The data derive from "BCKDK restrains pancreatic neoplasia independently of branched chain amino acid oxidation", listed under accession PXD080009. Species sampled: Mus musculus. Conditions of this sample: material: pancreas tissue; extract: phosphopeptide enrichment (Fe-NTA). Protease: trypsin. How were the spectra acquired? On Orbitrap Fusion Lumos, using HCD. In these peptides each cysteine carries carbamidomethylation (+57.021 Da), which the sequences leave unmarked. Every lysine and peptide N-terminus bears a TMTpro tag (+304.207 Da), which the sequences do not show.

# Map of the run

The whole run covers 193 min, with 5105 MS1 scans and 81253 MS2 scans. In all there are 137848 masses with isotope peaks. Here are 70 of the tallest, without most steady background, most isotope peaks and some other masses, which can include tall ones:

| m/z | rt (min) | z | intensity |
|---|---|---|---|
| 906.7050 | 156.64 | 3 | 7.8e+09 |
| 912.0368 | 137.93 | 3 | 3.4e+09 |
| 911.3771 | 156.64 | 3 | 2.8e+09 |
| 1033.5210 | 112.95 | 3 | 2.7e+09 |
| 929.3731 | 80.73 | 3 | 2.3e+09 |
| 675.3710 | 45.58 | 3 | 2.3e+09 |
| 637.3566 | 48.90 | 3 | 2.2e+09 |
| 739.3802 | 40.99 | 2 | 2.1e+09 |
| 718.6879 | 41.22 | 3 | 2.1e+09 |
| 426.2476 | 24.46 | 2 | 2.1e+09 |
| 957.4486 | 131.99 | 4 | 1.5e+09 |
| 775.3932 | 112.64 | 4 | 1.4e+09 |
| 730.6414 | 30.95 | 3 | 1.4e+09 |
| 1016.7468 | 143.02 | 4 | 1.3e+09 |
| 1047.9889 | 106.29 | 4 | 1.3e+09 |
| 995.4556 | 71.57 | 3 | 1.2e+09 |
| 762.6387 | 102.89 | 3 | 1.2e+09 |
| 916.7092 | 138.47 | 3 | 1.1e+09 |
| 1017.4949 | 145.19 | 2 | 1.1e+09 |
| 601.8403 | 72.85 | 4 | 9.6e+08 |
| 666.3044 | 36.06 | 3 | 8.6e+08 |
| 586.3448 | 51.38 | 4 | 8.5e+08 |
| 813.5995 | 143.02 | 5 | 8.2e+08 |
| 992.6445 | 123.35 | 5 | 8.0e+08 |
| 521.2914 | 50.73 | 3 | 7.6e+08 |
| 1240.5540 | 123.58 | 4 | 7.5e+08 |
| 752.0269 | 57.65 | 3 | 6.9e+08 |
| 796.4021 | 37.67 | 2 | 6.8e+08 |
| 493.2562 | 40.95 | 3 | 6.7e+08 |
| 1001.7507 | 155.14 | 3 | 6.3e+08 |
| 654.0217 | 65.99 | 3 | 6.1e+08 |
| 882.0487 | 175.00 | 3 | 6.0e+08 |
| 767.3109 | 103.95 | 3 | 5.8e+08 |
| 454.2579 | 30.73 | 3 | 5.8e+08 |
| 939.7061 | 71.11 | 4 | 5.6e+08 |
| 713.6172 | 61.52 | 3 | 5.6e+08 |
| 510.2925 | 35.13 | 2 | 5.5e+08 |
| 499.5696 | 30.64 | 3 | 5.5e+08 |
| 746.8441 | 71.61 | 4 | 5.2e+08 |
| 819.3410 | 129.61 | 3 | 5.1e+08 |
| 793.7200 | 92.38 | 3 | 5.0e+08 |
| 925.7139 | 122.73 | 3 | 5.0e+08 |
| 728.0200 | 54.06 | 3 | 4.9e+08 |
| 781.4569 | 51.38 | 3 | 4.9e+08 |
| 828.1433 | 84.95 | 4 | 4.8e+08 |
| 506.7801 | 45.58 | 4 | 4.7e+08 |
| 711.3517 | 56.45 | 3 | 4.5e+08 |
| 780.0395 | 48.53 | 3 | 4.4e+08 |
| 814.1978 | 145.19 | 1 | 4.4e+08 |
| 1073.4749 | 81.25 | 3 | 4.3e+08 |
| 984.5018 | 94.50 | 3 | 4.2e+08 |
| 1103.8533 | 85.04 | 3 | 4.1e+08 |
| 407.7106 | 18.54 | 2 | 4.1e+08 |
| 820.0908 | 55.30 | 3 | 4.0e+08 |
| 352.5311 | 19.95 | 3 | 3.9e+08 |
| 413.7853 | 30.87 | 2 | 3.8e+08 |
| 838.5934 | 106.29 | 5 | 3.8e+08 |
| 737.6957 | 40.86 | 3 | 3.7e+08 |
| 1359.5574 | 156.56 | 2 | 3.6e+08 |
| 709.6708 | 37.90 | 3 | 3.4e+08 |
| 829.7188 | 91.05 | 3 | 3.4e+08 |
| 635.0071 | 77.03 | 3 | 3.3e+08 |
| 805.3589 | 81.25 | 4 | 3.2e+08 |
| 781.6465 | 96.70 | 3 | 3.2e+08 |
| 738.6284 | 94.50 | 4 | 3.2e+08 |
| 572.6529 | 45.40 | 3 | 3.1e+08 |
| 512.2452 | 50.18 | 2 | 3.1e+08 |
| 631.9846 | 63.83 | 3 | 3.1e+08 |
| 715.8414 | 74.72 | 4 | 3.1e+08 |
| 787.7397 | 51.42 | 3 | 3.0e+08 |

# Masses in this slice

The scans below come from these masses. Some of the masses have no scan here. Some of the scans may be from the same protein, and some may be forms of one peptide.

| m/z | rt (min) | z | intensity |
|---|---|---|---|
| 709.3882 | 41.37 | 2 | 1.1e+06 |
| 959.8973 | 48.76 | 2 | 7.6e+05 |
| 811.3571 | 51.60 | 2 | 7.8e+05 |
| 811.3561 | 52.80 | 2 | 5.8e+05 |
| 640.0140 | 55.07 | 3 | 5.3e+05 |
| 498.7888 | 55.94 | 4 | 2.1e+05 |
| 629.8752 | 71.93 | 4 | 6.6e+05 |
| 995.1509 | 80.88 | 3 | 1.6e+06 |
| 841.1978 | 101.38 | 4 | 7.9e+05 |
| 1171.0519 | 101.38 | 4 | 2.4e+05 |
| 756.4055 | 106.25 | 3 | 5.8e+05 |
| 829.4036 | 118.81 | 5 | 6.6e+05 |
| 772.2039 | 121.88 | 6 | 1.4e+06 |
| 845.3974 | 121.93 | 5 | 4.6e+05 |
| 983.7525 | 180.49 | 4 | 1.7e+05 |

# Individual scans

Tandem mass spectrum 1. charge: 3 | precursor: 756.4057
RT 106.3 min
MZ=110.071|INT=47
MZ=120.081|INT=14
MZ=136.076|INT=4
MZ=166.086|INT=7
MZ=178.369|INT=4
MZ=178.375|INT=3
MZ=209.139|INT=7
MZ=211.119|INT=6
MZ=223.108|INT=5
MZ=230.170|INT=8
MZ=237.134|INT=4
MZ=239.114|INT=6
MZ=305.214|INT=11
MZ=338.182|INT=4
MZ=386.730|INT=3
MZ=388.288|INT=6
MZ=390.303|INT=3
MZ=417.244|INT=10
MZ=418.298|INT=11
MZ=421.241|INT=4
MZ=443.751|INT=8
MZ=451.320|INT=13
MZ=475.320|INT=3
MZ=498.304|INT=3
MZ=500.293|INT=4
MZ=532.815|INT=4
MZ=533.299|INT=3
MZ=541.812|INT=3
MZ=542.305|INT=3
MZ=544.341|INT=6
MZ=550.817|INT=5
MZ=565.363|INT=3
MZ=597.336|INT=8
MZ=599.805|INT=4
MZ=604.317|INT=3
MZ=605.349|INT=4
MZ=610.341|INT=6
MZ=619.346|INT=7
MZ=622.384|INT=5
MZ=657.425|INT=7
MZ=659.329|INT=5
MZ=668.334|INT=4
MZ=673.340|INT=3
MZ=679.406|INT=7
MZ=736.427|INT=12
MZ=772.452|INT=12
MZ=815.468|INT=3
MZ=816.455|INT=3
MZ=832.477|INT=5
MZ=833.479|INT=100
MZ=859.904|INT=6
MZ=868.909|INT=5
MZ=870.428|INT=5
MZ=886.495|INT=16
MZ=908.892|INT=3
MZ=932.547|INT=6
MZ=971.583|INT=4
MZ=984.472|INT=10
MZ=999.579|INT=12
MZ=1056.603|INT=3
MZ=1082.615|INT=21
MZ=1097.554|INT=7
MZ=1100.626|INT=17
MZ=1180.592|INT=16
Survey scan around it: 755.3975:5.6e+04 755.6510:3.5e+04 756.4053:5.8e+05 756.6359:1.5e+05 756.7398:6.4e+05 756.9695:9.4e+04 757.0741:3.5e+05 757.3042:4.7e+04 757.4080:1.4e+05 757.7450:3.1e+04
Call: IGS[Phospho]LDNITHVPGGGNK [confident, 99%]
Protein: Microtubule-associated protein tau (Mapt, P10637)
Peak labels: 110.071 = H immonium; 209.139 = HV-CO internal; 211.119 = TH-CO internal; 237.134 = HV internal; 239.114 = TH internal; 305.214 = whole tag; 338.182 = THV internal; 390.303 = a1; 417.244 = y6++; 418.298 = b1; 451.320 = y1; 475.320 = b2; 544.341 = b3-H3PO4; 565.363 = y2; 619.346 = b9-H3PO4++; 622.384 = y3; 657.425 = b4-H3PO4; 659.329 = b9-H2O++; 668.334 = b9++; 679.406 = y4; 736.427 = y5; 772.452 = b5-H3PO4; 816.455 = y6-NH3; 833.479 = y6; 870.428 = b5; 886.495 = b6-H3PO4; 932.547 = y7; 984.472 = b6; 999.579 = b7-H3PO4; 1097.554 = b7; 1100.626 = b8-H3PO4; 1180.592 = b8-H2O

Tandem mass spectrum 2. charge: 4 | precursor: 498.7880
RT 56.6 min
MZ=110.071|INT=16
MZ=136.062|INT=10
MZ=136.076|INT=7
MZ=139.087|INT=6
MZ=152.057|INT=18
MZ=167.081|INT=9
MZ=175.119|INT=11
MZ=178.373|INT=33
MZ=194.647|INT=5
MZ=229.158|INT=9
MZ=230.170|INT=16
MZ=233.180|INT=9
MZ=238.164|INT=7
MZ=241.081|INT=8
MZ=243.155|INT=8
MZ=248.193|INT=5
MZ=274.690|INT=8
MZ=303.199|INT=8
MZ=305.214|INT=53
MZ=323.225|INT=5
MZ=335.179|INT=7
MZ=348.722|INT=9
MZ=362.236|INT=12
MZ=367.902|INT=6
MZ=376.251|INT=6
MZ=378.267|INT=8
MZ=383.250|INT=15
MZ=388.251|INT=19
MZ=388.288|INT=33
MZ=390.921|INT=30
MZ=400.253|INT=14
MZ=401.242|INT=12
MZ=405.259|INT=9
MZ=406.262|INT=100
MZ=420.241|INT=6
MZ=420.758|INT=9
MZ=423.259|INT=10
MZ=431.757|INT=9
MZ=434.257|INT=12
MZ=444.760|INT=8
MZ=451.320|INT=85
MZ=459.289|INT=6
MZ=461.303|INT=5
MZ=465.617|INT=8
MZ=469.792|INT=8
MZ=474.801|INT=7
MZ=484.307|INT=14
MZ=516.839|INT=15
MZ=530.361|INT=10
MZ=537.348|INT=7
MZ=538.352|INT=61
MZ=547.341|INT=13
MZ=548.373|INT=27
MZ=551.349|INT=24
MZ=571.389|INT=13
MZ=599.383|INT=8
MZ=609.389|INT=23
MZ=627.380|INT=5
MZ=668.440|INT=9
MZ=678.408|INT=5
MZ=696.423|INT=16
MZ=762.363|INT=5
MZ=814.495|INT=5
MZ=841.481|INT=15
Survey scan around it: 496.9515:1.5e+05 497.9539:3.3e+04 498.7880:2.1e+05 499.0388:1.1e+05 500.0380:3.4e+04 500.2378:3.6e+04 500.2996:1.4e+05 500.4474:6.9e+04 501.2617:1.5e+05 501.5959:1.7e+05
Call: TPPKS[Phospho]PSASK [confident, 98%]
Protein: Microtubule-associated protein tau (Mapt, P10637)
Peak labels: 305.214 = whole tag; 378.267 = a1; 406.262 = b1; 451.320 = y1; 516.839 = b4++; 538.352 = y2; 551.349 = b5-H3PO4++; 609.389 = y3; 678.408 = y4-H2O; 696.423 = y4

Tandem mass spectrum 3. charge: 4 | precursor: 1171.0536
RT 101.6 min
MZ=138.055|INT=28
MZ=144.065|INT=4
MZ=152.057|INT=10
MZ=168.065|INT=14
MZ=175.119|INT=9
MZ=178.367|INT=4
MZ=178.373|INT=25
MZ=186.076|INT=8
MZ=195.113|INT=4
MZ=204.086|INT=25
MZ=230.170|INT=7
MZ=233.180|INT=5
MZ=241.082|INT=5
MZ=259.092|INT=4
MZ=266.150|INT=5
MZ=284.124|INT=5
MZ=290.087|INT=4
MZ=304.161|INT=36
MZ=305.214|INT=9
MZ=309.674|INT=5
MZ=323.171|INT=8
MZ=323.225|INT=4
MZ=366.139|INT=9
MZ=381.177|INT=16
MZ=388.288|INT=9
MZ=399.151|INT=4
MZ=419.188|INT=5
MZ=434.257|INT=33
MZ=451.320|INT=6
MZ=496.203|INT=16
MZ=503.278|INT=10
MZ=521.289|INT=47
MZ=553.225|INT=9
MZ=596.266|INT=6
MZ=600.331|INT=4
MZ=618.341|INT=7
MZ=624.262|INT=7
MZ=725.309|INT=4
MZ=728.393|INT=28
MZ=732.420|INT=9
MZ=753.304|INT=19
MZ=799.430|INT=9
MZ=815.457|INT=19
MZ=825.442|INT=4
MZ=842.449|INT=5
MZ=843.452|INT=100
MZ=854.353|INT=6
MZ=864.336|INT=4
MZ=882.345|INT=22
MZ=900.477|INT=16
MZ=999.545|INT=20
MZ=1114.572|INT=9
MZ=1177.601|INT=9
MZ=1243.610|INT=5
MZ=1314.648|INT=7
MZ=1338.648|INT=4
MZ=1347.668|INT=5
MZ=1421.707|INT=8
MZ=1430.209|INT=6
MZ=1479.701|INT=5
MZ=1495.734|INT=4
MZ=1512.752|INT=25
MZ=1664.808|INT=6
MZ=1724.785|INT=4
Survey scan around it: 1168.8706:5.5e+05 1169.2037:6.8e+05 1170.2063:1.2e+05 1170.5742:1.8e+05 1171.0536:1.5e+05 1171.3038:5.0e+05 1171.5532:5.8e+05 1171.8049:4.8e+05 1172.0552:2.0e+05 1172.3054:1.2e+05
Call: ESPPQPPADDGAEEPGSETSDAKST[Phospho]PTAEDVTAPLVDER [unlikely, 25%]; or ESPPQPPADDGAEEPGS[Phospho]ETSDAKSTPTAEDVTAPLVDER [unlikely, 20%]; or ESPPQPPADDGAEEPGSETS[Phospho]DAKSTPTAEDVTAPLVDER [unlikely, 20%]; or ESPPQPPADDGAEEPGSETSDAKS[Phospho]TPTAEDVTAPLVDER [unlikely, 15%]; or other [unlikely, 20%]
Protein: Microtubule-associated protein tau (Mapt, P10637), if the peptide is right
Peak labels (first sequence): 175.119 = y1; 195.113 = PP internal; 241.082 = EE-H2O internal; 259.092 = EE internal; 266.150 = PPA internal; 284.124 = PAD internal; 304.161 = y2; 305.214 = whole tag; 323.171 = PPQ internal; 381.177 = PPAD internal; 399.151 = PADD internal; 419.188 = y3; 434.257 = b1; 496.203 = PPADD internal; 503.278 = b2-H2O; 521.289 = b2; 553.225 = PPADDG internal; 600.331 = b3-H2O; 618.341 = b3; 728.393 = y6; 799.430 = y7; 815.457 = a5; 825.442 = b5-H2O; 843.452 = b5; 900.477 = y8; 999.545 = y9; 1114.572 = y10; 1243.610 = y11; 1314.648 = y12; 1338.648 = b10; 1430.209 = y25-H3PO4++; 1495.734 = y14-NH3; 1512.752 = y14; 1724.785 = b14

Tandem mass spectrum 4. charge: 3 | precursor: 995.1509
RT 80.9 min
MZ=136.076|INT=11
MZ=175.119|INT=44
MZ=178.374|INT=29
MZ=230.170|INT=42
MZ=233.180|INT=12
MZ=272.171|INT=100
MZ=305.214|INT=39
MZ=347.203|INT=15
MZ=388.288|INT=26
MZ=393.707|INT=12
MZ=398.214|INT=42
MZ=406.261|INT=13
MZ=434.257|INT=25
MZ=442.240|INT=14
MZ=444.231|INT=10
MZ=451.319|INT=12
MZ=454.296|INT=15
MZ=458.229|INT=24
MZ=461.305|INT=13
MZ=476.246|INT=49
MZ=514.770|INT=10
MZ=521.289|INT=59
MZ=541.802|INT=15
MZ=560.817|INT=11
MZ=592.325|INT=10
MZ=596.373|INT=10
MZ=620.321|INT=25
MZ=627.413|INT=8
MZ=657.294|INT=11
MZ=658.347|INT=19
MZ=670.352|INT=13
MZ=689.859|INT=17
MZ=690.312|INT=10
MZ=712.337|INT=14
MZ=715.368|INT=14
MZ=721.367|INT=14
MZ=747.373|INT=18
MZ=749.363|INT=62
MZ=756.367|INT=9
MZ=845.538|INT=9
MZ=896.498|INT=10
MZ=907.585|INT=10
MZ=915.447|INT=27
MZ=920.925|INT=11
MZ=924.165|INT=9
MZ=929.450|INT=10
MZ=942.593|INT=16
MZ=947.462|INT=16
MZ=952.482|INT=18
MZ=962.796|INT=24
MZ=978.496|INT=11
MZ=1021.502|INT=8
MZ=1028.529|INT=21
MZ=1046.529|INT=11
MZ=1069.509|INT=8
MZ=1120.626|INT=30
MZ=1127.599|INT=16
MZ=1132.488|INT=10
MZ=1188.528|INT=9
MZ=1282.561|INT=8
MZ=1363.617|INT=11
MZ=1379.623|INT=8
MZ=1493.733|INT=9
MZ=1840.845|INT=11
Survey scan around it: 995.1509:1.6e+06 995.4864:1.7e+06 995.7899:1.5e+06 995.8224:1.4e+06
Call: TDHGAEIVYKS[Phospho]PVVSGDTS[Phospho]PR [likely, 80%]; or TDHGAEIVYKSPVVS[Phospho]GDTS[Phospho]PR [unlikely, 10%]
Protein: Microtubule-associated protein tau (Mapt, P10637)
Peak labels (first sequence): 136.076 = Y immonium; 175.119 = y1; 272.171 = y2; 305.214 = whole tag; 393.707 = b5++; 406.261 = b1; 442.240 = y4-H3PO4; 458.229 = b6++; 514.770 = b7++; 521.289 = b2; 658.347 = b3; 715.368 = b4; 896.498 = b11-H3PO4++; 915.447 = b6; 1028.529 = b7; 1127.599 = b8

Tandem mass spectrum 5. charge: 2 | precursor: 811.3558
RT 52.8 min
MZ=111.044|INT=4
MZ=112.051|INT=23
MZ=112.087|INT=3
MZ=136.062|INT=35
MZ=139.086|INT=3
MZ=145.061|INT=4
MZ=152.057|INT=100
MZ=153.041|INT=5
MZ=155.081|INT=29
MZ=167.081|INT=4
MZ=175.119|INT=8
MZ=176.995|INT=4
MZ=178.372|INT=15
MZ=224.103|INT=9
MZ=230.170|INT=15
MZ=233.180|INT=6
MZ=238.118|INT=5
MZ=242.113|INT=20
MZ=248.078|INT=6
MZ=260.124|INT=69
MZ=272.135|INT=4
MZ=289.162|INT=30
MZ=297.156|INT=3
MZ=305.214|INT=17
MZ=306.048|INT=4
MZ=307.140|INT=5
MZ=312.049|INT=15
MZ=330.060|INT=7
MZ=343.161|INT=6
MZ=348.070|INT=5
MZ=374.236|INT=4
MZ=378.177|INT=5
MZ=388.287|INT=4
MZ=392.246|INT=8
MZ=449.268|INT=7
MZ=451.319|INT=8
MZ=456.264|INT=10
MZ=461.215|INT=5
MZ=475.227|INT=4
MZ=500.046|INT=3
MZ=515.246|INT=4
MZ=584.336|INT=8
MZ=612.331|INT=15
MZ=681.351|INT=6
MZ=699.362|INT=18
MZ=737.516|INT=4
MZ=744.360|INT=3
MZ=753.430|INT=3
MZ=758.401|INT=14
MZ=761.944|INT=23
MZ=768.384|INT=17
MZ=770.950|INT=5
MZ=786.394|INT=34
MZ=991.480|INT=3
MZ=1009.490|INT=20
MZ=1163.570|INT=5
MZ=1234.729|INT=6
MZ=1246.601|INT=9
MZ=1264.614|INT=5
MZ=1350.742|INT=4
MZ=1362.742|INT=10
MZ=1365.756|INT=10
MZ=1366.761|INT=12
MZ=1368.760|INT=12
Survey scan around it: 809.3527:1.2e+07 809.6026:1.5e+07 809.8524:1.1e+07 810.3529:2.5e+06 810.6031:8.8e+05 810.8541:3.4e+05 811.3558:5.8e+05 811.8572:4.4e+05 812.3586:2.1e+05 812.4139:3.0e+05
Call: SGYSSPGS[Phospho]PGTPGS [confident, 98%]
Protein: Microtubule-associated protein tau (Mapt, P10637)
Peak labels: 145.061 = y2-H2O; 242.113 = y3-H2O; 260.124 = y3; 305.214 = whole tag; 343.161 = y4-H2O; 392.246 = b1; 449.268 = b2; 515.246 = y6; 584.336 = a3; 612.331 = b3; 681.351 = b4-H2O; 699.362 = b4; 758.401 = a5; 768.384 = b5-H2O; 786.394 = b5; 1009.490 = b8-H3PO4; 1163.570 = b10-H3PO4; 1264.614 = b11-H3PO4

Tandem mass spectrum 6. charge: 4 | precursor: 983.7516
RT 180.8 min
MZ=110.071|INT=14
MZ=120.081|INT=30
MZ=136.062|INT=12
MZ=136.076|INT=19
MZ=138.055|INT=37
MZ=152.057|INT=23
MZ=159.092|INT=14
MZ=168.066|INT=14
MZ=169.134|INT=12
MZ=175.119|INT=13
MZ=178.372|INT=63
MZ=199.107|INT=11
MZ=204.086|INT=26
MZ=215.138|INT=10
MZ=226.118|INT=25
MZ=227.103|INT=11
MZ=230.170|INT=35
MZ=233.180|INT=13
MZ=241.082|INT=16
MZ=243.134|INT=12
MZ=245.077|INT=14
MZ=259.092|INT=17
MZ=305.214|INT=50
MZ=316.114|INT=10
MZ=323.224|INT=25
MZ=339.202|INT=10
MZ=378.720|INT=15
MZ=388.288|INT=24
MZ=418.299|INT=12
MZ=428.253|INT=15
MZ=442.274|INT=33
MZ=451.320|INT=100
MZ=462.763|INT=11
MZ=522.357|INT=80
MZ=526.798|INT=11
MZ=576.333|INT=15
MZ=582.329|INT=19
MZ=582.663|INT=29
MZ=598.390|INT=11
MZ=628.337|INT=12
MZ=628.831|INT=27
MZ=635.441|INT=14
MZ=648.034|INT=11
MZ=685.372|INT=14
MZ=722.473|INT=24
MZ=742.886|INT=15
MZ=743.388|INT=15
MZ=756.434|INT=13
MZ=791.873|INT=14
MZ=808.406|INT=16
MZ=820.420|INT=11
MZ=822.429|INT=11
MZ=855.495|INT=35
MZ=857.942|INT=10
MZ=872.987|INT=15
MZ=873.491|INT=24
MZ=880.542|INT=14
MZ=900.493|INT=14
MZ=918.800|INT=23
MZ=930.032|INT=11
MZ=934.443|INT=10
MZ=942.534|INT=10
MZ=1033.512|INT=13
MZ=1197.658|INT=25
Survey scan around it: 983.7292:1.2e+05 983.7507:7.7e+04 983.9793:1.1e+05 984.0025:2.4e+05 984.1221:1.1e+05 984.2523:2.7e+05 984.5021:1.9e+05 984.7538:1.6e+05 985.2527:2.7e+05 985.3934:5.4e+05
Call: HLSNVSSTGS[Phospho]IDMVDSPQLATLADEVSASLAK [unlikely, 30%]; or HLSNVSS[Phospho]TGSIDMVDSPQLATLADEVSASLAK [unlikely, 30%]; or HLSNVSST[Phospho]GSIDMVDSPQLATLADEVSASLAK [unlikely, 15%]; or HLSNVS[Phospho]STGSIDMVDSPQLATLADEVSASLAK [unlikely, 15%]
Protein: Microtubule-associated protein tau (Mapt, P10637)
Peak labels (first sequence): 110.071 = H immonium; 305.214 = whole tag; 316.114 = ADE internal; 339.202 = PQL internal; 378.720 = b4++; 428.253 = b5++; 442.274 = b1; 451.320 = y1; 462.763 = b6-H2O++; 522.357 = y2; 628.831 = b10-H3PO4++; 635.441 = y3; 685.372 = b11-H3PO4++; 722.473 = y4; 742.886 = b12-H3PO4++; 743.388 = b12-H3PO4++ M+1; 756.434 = b4; 791.873 = b12++; 808.406 = b13-H3PO4++; 855.495 = b5; 857.942 = b14-H3PO4++; 880.542 = y6; 942.534 = b6

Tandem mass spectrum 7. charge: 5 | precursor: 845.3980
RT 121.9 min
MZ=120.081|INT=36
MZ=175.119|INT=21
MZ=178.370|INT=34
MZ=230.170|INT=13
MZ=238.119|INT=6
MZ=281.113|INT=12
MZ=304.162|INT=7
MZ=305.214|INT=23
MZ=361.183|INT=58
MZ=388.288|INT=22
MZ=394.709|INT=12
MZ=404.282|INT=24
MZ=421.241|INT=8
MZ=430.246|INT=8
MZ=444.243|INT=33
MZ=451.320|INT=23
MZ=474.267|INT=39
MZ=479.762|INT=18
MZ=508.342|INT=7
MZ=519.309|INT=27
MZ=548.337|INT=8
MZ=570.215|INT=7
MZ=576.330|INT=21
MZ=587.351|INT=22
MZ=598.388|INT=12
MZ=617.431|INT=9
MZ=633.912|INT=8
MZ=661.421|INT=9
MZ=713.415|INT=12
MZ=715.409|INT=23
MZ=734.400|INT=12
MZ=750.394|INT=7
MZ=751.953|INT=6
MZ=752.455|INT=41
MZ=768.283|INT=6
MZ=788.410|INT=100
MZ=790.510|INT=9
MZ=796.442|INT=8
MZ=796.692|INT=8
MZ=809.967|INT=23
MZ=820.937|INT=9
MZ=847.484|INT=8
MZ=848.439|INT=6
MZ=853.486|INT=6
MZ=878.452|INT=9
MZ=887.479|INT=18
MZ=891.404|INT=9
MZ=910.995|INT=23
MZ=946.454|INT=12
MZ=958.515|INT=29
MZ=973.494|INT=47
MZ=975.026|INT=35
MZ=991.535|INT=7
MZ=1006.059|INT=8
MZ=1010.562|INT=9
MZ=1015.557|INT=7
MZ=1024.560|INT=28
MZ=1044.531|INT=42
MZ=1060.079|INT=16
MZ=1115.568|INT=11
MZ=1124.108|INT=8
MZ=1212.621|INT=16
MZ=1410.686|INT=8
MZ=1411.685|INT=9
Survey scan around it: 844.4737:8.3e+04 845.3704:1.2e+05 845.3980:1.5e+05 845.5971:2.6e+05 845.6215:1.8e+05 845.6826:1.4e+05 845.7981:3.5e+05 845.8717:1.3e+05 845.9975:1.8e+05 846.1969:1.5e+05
Call: VDGPDVALKDSDQVAQS[Phospho]DGEES[Phospho]PAAEEQLLGER [confident, 99%]
Protein: Protein transport protein Sec31A (Sec31a, Q3UPL0)
Peak labels: 175.119 = y1; 304.162 = y2; 305.214 = whole tag; 361.183 = y3; 404.282 = b1; 474.267 = y4; 519.309 = b2; 548.337 = a3; 576.330 = b3; 587.351 = y5; 617.431 = ALK internal; 661.421 = LKD internal; 715.409 = y6; 750.394 = KDSD internal; 752.455 = b9++; 788.410 = b5; 809.967 = b10++; 853.486 = b11++; 887.479 = b6; 910.995 = b12++; 958.515 = b7; 973.494 = y8; 975.026 = b13++; 1015.557 = b14-H2O++; 1024.560 = b14++; 1044.531 = y9; 1060.079 = b15++; 1115.568 = y10; 1124.108 = b16++; 1212.621 = y11; 1410.686 = y13-H3PO4; 1411.685 = y13-H3PO4 M+1

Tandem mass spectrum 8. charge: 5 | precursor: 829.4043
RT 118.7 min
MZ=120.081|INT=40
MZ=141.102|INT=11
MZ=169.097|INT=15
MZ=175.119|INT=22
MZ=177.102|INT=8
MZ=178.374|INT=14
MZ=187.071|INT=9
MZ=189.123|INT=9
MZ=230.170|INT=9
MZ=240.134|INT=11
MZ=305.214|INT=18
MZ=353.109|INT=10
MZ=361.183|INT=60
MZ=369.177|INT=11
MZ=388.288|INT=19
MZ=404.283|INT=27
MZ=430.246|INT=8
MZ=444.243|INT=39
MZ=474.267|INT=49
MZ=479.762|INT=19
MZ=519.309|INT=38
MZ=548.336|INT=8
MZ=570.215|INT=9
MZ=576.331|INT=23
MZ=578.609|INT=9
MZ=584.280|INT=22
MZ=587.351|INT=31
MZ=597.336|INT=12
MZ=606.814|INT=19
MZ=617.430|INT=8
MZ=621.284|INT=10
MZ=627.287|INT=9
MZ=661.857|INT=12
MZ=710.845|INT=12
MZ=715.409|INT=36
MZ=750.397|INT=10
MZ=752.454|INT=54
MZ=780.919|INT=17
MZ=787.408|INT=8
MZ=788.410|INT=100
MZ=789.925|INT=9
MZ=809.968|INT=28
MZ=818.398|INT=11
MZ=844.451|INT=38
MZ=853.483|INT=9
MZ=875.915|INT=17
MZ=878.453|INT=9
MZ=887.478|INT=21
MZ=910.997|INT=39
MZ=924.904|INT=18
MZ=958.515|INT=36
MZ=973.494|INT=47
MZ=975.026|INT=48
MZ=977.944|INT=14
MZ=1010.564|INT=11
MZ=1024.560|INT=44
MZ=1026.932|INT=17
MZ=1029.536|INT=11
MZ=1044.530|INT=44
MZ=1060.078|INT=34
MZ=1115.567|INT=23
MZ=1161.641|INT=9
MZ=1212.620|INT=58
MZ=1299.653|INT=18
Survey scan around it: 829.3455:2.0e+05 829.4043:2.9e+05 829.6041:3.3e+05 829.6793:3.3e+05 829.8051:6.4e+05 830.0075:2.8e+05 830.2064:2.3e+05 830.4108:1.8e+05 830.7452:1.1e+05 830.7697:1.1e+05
Relative to scan 7, the neutral mass is about 79.97 Da lighter. Shared peaks include scan 7's y3, y4, y5, y6, y8, y9, y10 and y11.
Call: VDGPDVALKDSDQVAQS[Phospho]DGEESPAAEEQLLGER [likely, 75%]; or VDGPDVALKDSDQVAQSDGEES[Phospho]PAAEEQLLGER [unlikely, 25%]
Protein: Protein transport protein Sec31A (Sec31a, Q3UPL0)
Peak labels (first sequence): 141.102 = PA-CO internal; 169.097 = PA internal; 175.119 = y1; 187.071 = GE internal; 240.134 = PAA internal; 305.214 = whole tag; 361.183 = y3; 369.177 = GPDV internal; 404.283 = b1; 474.267 = y4; 519.309 = b2; 548.336 = a3; 576.331 = b3; 587.351 = y5; 606.814 = y11++; 617.430 = ALK internal; 715.409 = y6; 750.397 = KDSD internal; 752.454 = b9++; 788.410 = b5; 809.968 = b10++; 844.451 = y7; 853.483 = b11++; 887.478 = b6; 910.997 = b12++; 958.515 = b7; 973.494 = y8; 975.026 = b13++; 1024.560 = b14++; 1044.530 = y9; 1060.078 = b15++; 1115.567 = y10; 1212.620 = y11; 1299.653 = y12

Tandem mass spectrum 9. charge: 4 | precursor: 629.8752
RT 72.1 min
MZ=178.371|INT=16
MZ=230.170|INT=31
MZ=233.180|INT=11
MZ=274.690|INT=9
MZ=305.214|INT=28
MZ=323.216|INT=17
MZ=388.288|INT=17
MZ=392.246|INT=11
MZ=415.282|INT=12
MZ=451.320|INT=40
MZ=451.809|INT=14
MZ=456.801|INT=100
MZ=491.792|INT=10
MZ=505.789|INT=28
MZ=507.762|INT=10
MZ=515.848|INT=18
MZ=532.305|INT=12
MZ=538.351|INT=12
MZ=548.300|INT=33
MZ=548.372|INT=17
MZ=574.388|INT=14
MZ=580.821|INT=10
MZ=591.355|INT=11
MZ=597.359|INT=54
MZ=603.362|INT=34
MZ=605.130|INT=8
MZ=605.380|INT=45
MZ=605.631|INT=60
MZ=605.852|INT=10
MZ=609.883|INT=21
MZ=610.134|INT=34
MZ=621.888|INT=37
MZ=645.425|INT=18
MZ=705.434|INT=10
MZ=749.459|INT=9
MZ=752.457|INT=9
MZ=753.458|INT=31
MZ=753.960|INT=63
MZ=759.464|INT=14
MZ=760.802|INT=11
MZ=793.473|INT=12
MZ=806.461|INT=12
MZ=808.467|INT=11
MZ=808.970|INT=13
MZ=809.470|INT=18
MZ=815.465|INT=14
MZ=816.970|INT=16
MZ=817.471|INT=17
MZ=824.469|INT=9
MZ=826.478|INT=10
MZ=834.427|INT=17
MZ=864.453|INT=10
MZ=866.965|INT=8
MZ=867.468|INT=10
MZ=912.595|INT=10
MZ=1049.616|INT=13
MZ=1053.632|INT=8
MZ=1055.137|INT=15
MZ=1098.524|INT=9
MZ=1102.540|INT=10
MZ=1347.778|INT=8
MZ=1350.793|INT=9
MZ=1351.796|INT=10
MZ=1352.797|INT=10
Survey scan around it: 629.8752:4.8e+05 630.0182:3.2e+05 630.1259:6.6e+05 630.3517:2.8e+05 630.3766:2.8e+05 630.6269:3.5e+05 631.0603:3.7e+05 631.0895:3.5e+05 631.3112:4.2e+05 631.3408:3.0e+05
Call: VAVVRT[Phospho]PPKSPSASK [confident, 99%]
Protein: Microtubule-associated protein tau (Mapt, P10637)
Peak labels: 305.214 = whole tag; 415.282 = b5++; 451.320 = y1; 456.801 = b6-H3PO4++; 505.789 = b6++; 538.351 = y2; 574.388 = b3; 605.380 = precursor-H3PO4++++; 605.631 = precursor-H3PO4++++ M+1; 705.434 = y8++; 753.960 = y9++; 793.473 = y5; 912.595 = b6-H3PO4

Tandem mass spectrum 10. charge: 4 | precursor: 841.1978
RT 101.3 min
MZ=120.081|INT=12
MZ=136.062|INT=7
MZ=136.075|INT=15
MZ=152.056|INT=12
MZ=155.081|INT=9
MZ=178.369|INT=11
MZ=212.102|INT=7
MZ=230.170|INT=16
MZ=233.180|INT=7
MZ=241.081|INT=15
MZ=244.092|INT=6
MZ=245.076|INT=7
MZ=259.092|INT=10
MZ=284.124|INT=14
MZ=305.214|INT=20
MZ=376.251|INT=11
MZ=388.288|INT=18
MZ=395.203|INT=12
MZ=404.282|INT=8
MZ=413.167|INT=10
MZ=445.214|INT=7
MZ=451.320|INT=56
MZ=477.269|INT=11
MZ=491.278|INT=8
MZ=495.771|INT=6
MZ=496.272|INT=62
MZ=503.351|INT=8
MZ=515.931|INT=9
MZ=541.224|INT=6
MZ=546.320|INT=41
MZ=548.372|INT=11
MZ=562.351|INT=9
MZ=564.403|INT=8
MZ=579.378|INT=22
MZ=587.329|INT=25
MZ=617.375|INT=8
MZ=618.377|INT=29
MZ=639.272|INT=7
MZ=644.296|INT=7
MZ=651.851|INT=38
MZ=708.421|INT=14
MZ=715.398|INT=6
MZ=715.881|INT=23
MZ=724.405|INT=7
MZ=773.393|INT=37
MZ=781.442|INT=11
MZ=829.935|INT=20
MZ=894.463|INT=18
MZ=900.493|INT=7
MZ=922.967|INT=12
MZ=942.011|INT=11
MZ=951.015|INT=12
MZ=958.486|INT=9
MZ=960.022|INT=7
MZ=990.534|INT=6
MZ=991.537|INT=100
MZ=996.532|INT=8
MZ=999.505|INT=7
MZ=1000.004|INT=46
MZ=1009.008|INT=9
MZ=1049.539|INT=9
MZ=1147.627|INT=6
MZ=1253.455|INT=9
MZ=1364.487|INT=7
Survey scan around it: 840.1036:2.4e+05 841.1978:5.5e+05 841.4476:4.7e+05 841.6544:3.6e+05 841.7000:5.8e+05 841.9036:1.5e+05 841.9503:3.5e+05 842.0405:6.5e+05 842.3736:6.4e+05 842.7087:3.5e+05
Call: AST[Phospho]PKEQDLEGATVVGVPGEEQK [possible, 55%]; or AS[Phospho]TPKEQDLEGATVVGVPGEEQK [possible, 45%]
Protein: Microtubule-associated protein tau (Mapt, P10637)
Peak labels (first sequence): 155.081 = PG internal; 241.081 = EE-H2O internal; 244.092 = QD internal; 259.092 = EE internal; 284.124 = PGE internal; 305.214 = whole tag; 376.251 = b1; 413.167 = PGEE internal; 451.320 = y1; 496.272 = y6++; 541.224 = PGEEQ internal; 546.320 = b3-H3PO4; 562.351 = y2-NH3; 579.378 = y2; 587.329 = b5++; 644.296 = b3; 651.851 = b6++; 708.421 = y3; 715.398 = y11-NH3++; 715.881 = b7++; 724.405 = b8-H3PO4++; 773.393 = b8++; 829.935 = b9++; 894.463 = b10++; 900.493 = y15-NH3++; 922.967 = b11++; 958.486 = b12++; 960.022 = b13-H3PO4++; 991.537 = y6; 1000.004 = b13-H2O++; 1009.008 = b13++; 1049.539 = b14-H2O++; 1147.627 = y8

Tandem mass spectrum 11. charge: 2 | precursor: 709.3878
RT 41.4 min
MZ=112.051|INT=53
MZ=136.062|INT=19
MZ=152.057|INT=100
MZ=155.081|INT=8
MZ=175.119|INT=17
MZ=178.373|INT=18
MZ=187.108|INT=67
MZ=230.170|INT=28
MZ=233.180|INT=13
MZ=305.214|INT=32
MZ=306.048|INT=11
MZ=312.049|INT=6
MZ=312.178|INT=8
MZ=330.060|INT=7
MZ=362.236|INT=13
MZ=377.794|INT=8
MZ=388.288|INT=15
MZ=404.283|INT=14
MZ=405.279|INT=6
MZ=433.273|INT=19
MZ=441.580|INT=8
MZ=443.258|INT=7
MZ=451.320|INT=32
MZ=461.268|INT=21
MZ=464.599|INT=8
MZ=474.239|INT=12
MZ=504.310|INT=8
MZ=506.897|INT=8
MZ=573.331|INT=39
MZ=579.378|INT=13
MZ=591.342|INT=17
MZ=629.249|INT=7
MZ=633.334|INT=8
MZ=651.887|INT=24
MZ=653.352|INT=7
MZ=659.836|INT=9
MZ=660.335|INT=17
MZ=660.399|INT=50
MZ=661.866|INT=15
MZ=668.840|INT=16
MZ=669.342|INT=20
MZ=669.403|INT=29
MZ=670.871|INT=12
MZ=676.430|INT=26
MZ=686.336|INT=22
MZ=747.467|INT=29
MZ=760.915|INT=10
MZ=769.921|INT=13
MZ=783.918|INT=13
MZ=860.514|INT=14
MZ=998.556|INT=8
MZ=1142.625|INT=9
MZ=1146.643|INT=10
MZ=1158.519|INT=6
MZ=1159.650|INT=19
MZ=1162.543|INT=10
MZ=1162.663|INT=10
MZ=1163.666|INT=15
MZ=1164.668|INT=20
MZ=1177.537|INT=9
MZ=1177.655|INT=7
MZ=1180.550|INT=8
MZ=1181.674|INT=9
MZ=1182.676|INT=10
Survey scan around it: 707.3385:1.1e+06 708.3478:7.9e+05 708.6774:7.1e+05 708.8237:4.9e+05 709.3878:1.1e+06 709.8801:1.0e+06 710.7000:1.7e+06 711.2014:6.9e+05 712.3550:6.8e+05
Call: GAAS[Phospho]PAQK [confident, 99%]
Protein: Microtubule-associated protein tau (Mapt, P10637)
Peak labels: 305.214 = whole tag; 362.236 = b1; 405.279 = a2; 433.273 = b2; 451.320 = y1; 504.310 = b3; 573.331 = b4-H3PO4; 579.378 = y2; 660.399 = precursor-H3PO4++; 747.467 = y4

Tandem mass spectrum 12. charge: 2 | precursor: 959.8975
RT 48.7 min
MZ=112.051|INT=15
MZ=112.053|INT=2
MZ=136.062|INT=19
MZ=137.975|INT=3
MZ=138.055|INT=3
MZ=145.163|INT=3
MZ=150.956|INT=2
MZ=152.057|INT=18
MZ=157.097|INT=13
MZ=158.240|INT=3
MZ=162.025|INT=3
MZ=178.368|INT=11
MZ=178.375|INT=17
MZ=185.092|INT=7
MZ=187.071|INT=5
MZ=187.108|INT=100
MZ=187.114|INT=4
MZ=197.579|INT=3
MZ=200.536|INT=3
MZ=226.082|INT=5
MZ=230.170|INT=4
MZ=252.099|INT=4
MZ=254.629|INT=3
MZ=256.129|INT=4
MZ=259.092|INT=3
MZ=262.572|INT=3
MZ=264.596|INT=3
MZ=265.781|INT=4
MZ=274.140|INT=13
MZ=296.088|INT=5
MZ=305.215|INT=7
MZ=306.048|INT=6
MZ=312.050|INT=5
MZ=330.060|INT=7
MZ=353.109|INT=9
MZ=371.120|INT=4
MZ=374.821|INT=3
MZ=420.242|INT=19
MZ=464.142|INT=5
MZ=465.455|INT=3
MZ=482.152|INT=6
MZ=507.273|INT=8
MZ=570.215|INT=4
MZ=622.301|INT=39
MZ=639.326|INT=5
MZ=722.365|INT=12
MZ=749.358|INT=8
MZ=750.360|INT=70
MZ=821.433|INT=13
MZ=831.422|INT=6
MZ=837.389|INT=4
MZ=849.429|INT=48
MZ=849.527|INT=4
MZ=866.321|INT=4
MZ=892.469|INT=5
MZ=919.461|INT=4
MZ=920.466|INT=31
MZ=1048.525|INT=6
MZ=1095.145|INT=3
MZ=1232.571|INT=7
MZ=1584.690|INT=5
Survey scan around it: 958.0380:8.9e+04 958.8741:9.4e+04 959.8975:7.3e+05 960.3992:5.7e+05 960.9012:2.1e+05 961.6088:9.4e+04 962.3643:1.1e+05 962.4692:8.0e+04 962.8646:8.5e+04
Call: DSDQVAQS[Phospho]DGEESPA [probable, 90%]; or DSDQVAQSDGEES[Phospho]PA [unlikely, 10%]
Protein: Protein transport protein Sec31A (Sec31a, Q3UPL0)
Peak labels (first sequence): 157.097 = SP-CO internal; 185.092 = SP internal; 187.071 = GE internal; 187.108 = y2; 256.129 = y3-H2O; 259.092 = EE internal; 274.140 = y3; 305.215 = whole tag; 420.242 = b1; 507.273 = b2; 622.301 = b3; 722.365 = a4; 750.360 = b4; 821.433 = a5; 831.422 = b5-H2O; 849.429 = b5; 892.469 = a6; 920.466 = b6; 1048.525 = b7; 1232.571 = b9-H3PO4

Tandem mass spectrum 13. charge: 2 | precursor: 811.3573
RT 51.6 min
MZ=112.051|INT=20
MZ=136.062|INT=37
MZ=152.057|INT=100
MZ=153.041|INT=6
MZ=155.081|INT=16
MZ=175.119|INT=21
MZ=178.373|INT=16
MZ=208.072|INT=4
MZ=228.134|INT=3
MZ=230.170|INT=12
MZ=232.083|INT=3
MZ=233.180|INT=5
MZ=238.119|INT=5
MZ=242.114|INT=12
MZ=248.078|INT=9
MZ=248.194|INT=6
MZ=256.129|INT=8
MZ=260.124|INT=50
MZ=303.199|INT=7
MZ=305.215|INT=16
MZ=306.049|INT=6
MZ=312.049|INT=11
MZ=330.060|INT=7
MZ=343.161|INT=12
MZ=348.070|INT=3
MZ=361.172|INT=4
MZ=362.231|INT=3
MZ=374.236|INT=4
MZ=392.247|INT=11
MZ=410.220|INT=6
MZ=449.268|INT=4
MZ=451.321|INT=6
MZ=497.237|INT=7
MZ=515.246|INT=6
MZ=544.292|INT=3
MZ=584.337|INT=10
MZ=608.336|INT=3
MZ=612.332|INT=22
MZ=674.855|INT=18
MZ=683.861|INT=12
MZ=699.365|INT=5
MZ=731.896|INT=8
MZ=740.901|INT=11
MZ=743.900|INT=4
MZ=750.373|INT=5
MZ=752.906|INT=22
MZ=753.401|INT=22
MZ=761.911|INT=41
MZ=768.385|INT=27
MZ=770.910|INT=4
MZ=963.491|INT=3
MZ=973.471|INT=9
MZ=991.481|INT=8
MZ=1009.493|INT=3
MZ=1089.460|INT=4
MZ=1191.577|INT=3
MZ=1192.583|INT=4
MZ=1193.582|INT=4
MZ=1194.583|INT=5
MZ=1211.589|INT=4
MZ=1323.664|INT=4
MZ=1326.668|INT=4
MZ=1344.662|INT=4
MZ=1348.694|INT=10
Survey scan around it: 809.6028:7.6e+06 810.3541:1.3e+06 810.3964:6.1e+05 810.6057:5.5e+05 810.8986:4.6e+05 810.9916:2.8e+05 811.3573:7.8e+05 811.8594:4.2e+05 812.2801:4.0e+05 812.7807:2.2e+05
The same precursor as scan 5. Recurring here: scan 5's b1, b2, b3, b4, y3 and y6.
Call: SGYSSPGS[Phospho]PGTPGS [likely, 70%]; or SGYSS[Phospho]PGSPGTPGS [unlikely, 30%]
Protein: Microtubule-associated protein tau (Mapt, P10637)
Peak labels (first sequence): 238.119 = PGT-H2O internal; 242.114 = y3-H2O; 256.129 = PGT internal; 260.124 = y3; 305.215 = whole tag; 343.161 = y4-H2O; 361.172 = y4; 392.247 = b1; 449.268 = b2; 497.237 = y6-H2O; 515.246 = y6; 584.337 = a3; 612.332 = b3; 699.365 = b4; 768.385 = b5-H2O; 1009.493 = b8-H3PO4; 1089.460 = b8-H2O

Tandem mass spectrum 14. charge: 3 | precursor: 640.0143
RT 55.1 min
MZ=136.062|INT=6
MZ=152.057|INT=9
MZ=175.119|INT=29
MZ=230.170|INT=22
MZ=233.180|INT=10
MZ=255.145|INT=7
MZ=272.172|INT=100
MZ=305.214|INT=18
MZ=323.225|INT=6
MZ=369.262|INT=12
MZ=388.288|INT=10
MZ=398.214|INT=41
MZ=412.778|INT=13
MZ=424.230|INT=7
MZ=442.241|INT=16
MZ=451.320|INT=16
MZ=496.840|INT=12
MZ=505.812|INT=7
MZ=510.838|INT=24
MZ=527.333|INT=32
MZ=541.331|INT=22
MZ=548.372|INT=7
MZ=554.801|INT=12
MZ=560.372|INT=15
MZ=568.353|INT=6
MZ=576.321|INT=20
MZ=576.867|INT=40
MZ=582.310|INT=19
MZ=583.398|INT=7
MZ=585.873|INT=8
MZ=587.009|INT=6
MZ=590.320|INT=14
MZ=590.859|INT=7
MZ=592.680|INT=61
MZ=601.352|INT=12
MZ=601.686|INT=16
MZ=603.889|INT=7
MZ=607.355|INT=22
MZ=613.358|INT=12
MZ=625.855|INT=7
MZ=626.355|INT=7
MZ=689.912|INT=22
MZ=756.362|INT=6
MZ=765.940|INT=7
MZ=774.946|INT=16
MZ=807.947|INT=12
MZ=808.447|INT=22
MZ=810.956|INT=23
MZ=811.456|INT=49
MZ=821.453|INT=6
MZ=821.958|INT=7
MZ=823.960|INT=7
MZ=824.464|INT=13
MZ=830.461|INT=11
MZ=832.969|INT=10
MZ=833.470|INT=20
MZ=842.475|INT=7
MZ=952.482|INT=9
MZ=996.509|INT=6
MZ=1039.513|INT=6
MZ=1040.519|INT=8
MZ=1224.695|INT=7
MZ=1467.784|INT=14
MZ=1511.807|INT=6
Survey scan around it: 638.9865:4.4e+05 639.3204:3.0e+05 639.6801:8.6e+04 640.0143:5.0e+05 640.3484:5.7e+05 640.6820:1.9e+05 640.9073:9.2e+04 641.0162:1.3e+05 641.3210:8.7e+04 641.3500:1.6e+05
Call: KSPVVSGDTS[Phospho]PR [confident, 98%]
Protein: Microtubule-associated protein tau (Mapt, P10637)
Peak labels: 175.119 = y1; 255.145 = y2-NH3; 272.172 = y2; 305.214 = whole tag; 369.262 = b1++; 412.778 = b2++; 442.241 = y4-H3PO4; 510.838 = b4++; 560.372 = b5++; 603.889 = b6++; 607.355 = precursor-H3PO4+++; 689.912 = b8++; 774.946 = b10-H3PO4++; 996.509 = y10-H3PO4

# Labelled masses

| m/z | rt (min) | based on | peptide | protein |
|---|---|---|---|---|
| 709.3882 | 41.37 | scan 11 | GAAS[Phospho]PAQK | Mapt |
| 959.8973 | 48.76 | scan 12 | DSDQVAQS[Phospho]DGEESPA (site uncertain) | Sec31a |
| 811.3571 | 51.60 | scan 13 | SGYSSPGS[Phospho]PGTPGS (site uncertain) | Mapt |
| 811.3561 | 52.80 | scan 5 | SGYSSPGS[Phospho]PGTPGS | Mapt |
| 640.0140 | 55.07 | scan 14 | KSPVVSGDTS[Phospho]PR | Mapt |
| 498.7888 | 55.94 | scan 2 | TPPKS[Phospho]PSASK | Mapt |
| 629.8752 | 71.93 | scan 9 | VAVVRT[Phospho]PPKSPSASK | Mapt |
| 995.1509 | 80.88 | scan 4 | TDHGAEIVYKS[Phospho]PVVSGDTS[Phospho]PR (site uncertain) | Mapt |
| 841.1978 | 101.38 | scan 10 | AST[Phospho]PKEQDLEGATVVGVPGEEQK (site uncertain) | Mapt |
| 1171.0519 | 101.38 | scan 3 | ESPPQPPADDGAEEPGSETSDAKST[Phospho]PTAEDVTAPLVDER (only a guess) | Mapt, if the peptide is right |
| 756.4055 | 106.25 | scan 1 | IGS[Phospho]LDNITHVPGGGNK | Mapt |
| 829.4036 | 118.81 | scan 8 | VDGPDVALKDSDQVAQS[Phospho]DGEESPAAEEQLLGER (site uncertain) | Sec31a |
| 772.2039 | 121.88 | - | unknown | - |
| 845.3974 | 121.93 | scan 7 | VDGPDVALKDSDQVAQS[Phospho]DGEES[Phospho]PAAEEQLLGER | Sec31a |
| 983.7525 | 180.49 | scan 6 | HLSNVSSTGS[Phospho]IDMVDSPQLATLADEVSASLAK (site uncertain) | Mapt |

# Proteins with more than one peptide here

- Scans 1, 2, 4, 5, 6, 9, 10, 11, 13 and 14: 9 peptides of Microtubule-associated protein tau (Mapt, P10637). These scans cover residues 287-309, 448-455, 487-500, 518-532, 646-661 and 678-730 of its 733 residues. Scan 3 may belong here too.
- Scans 7, 8 and 12: 2 peptides of Protein transport protein Sec31A (Sec31a, Q3UPL0). These scans cover residues 510-542 of its 1230 residues.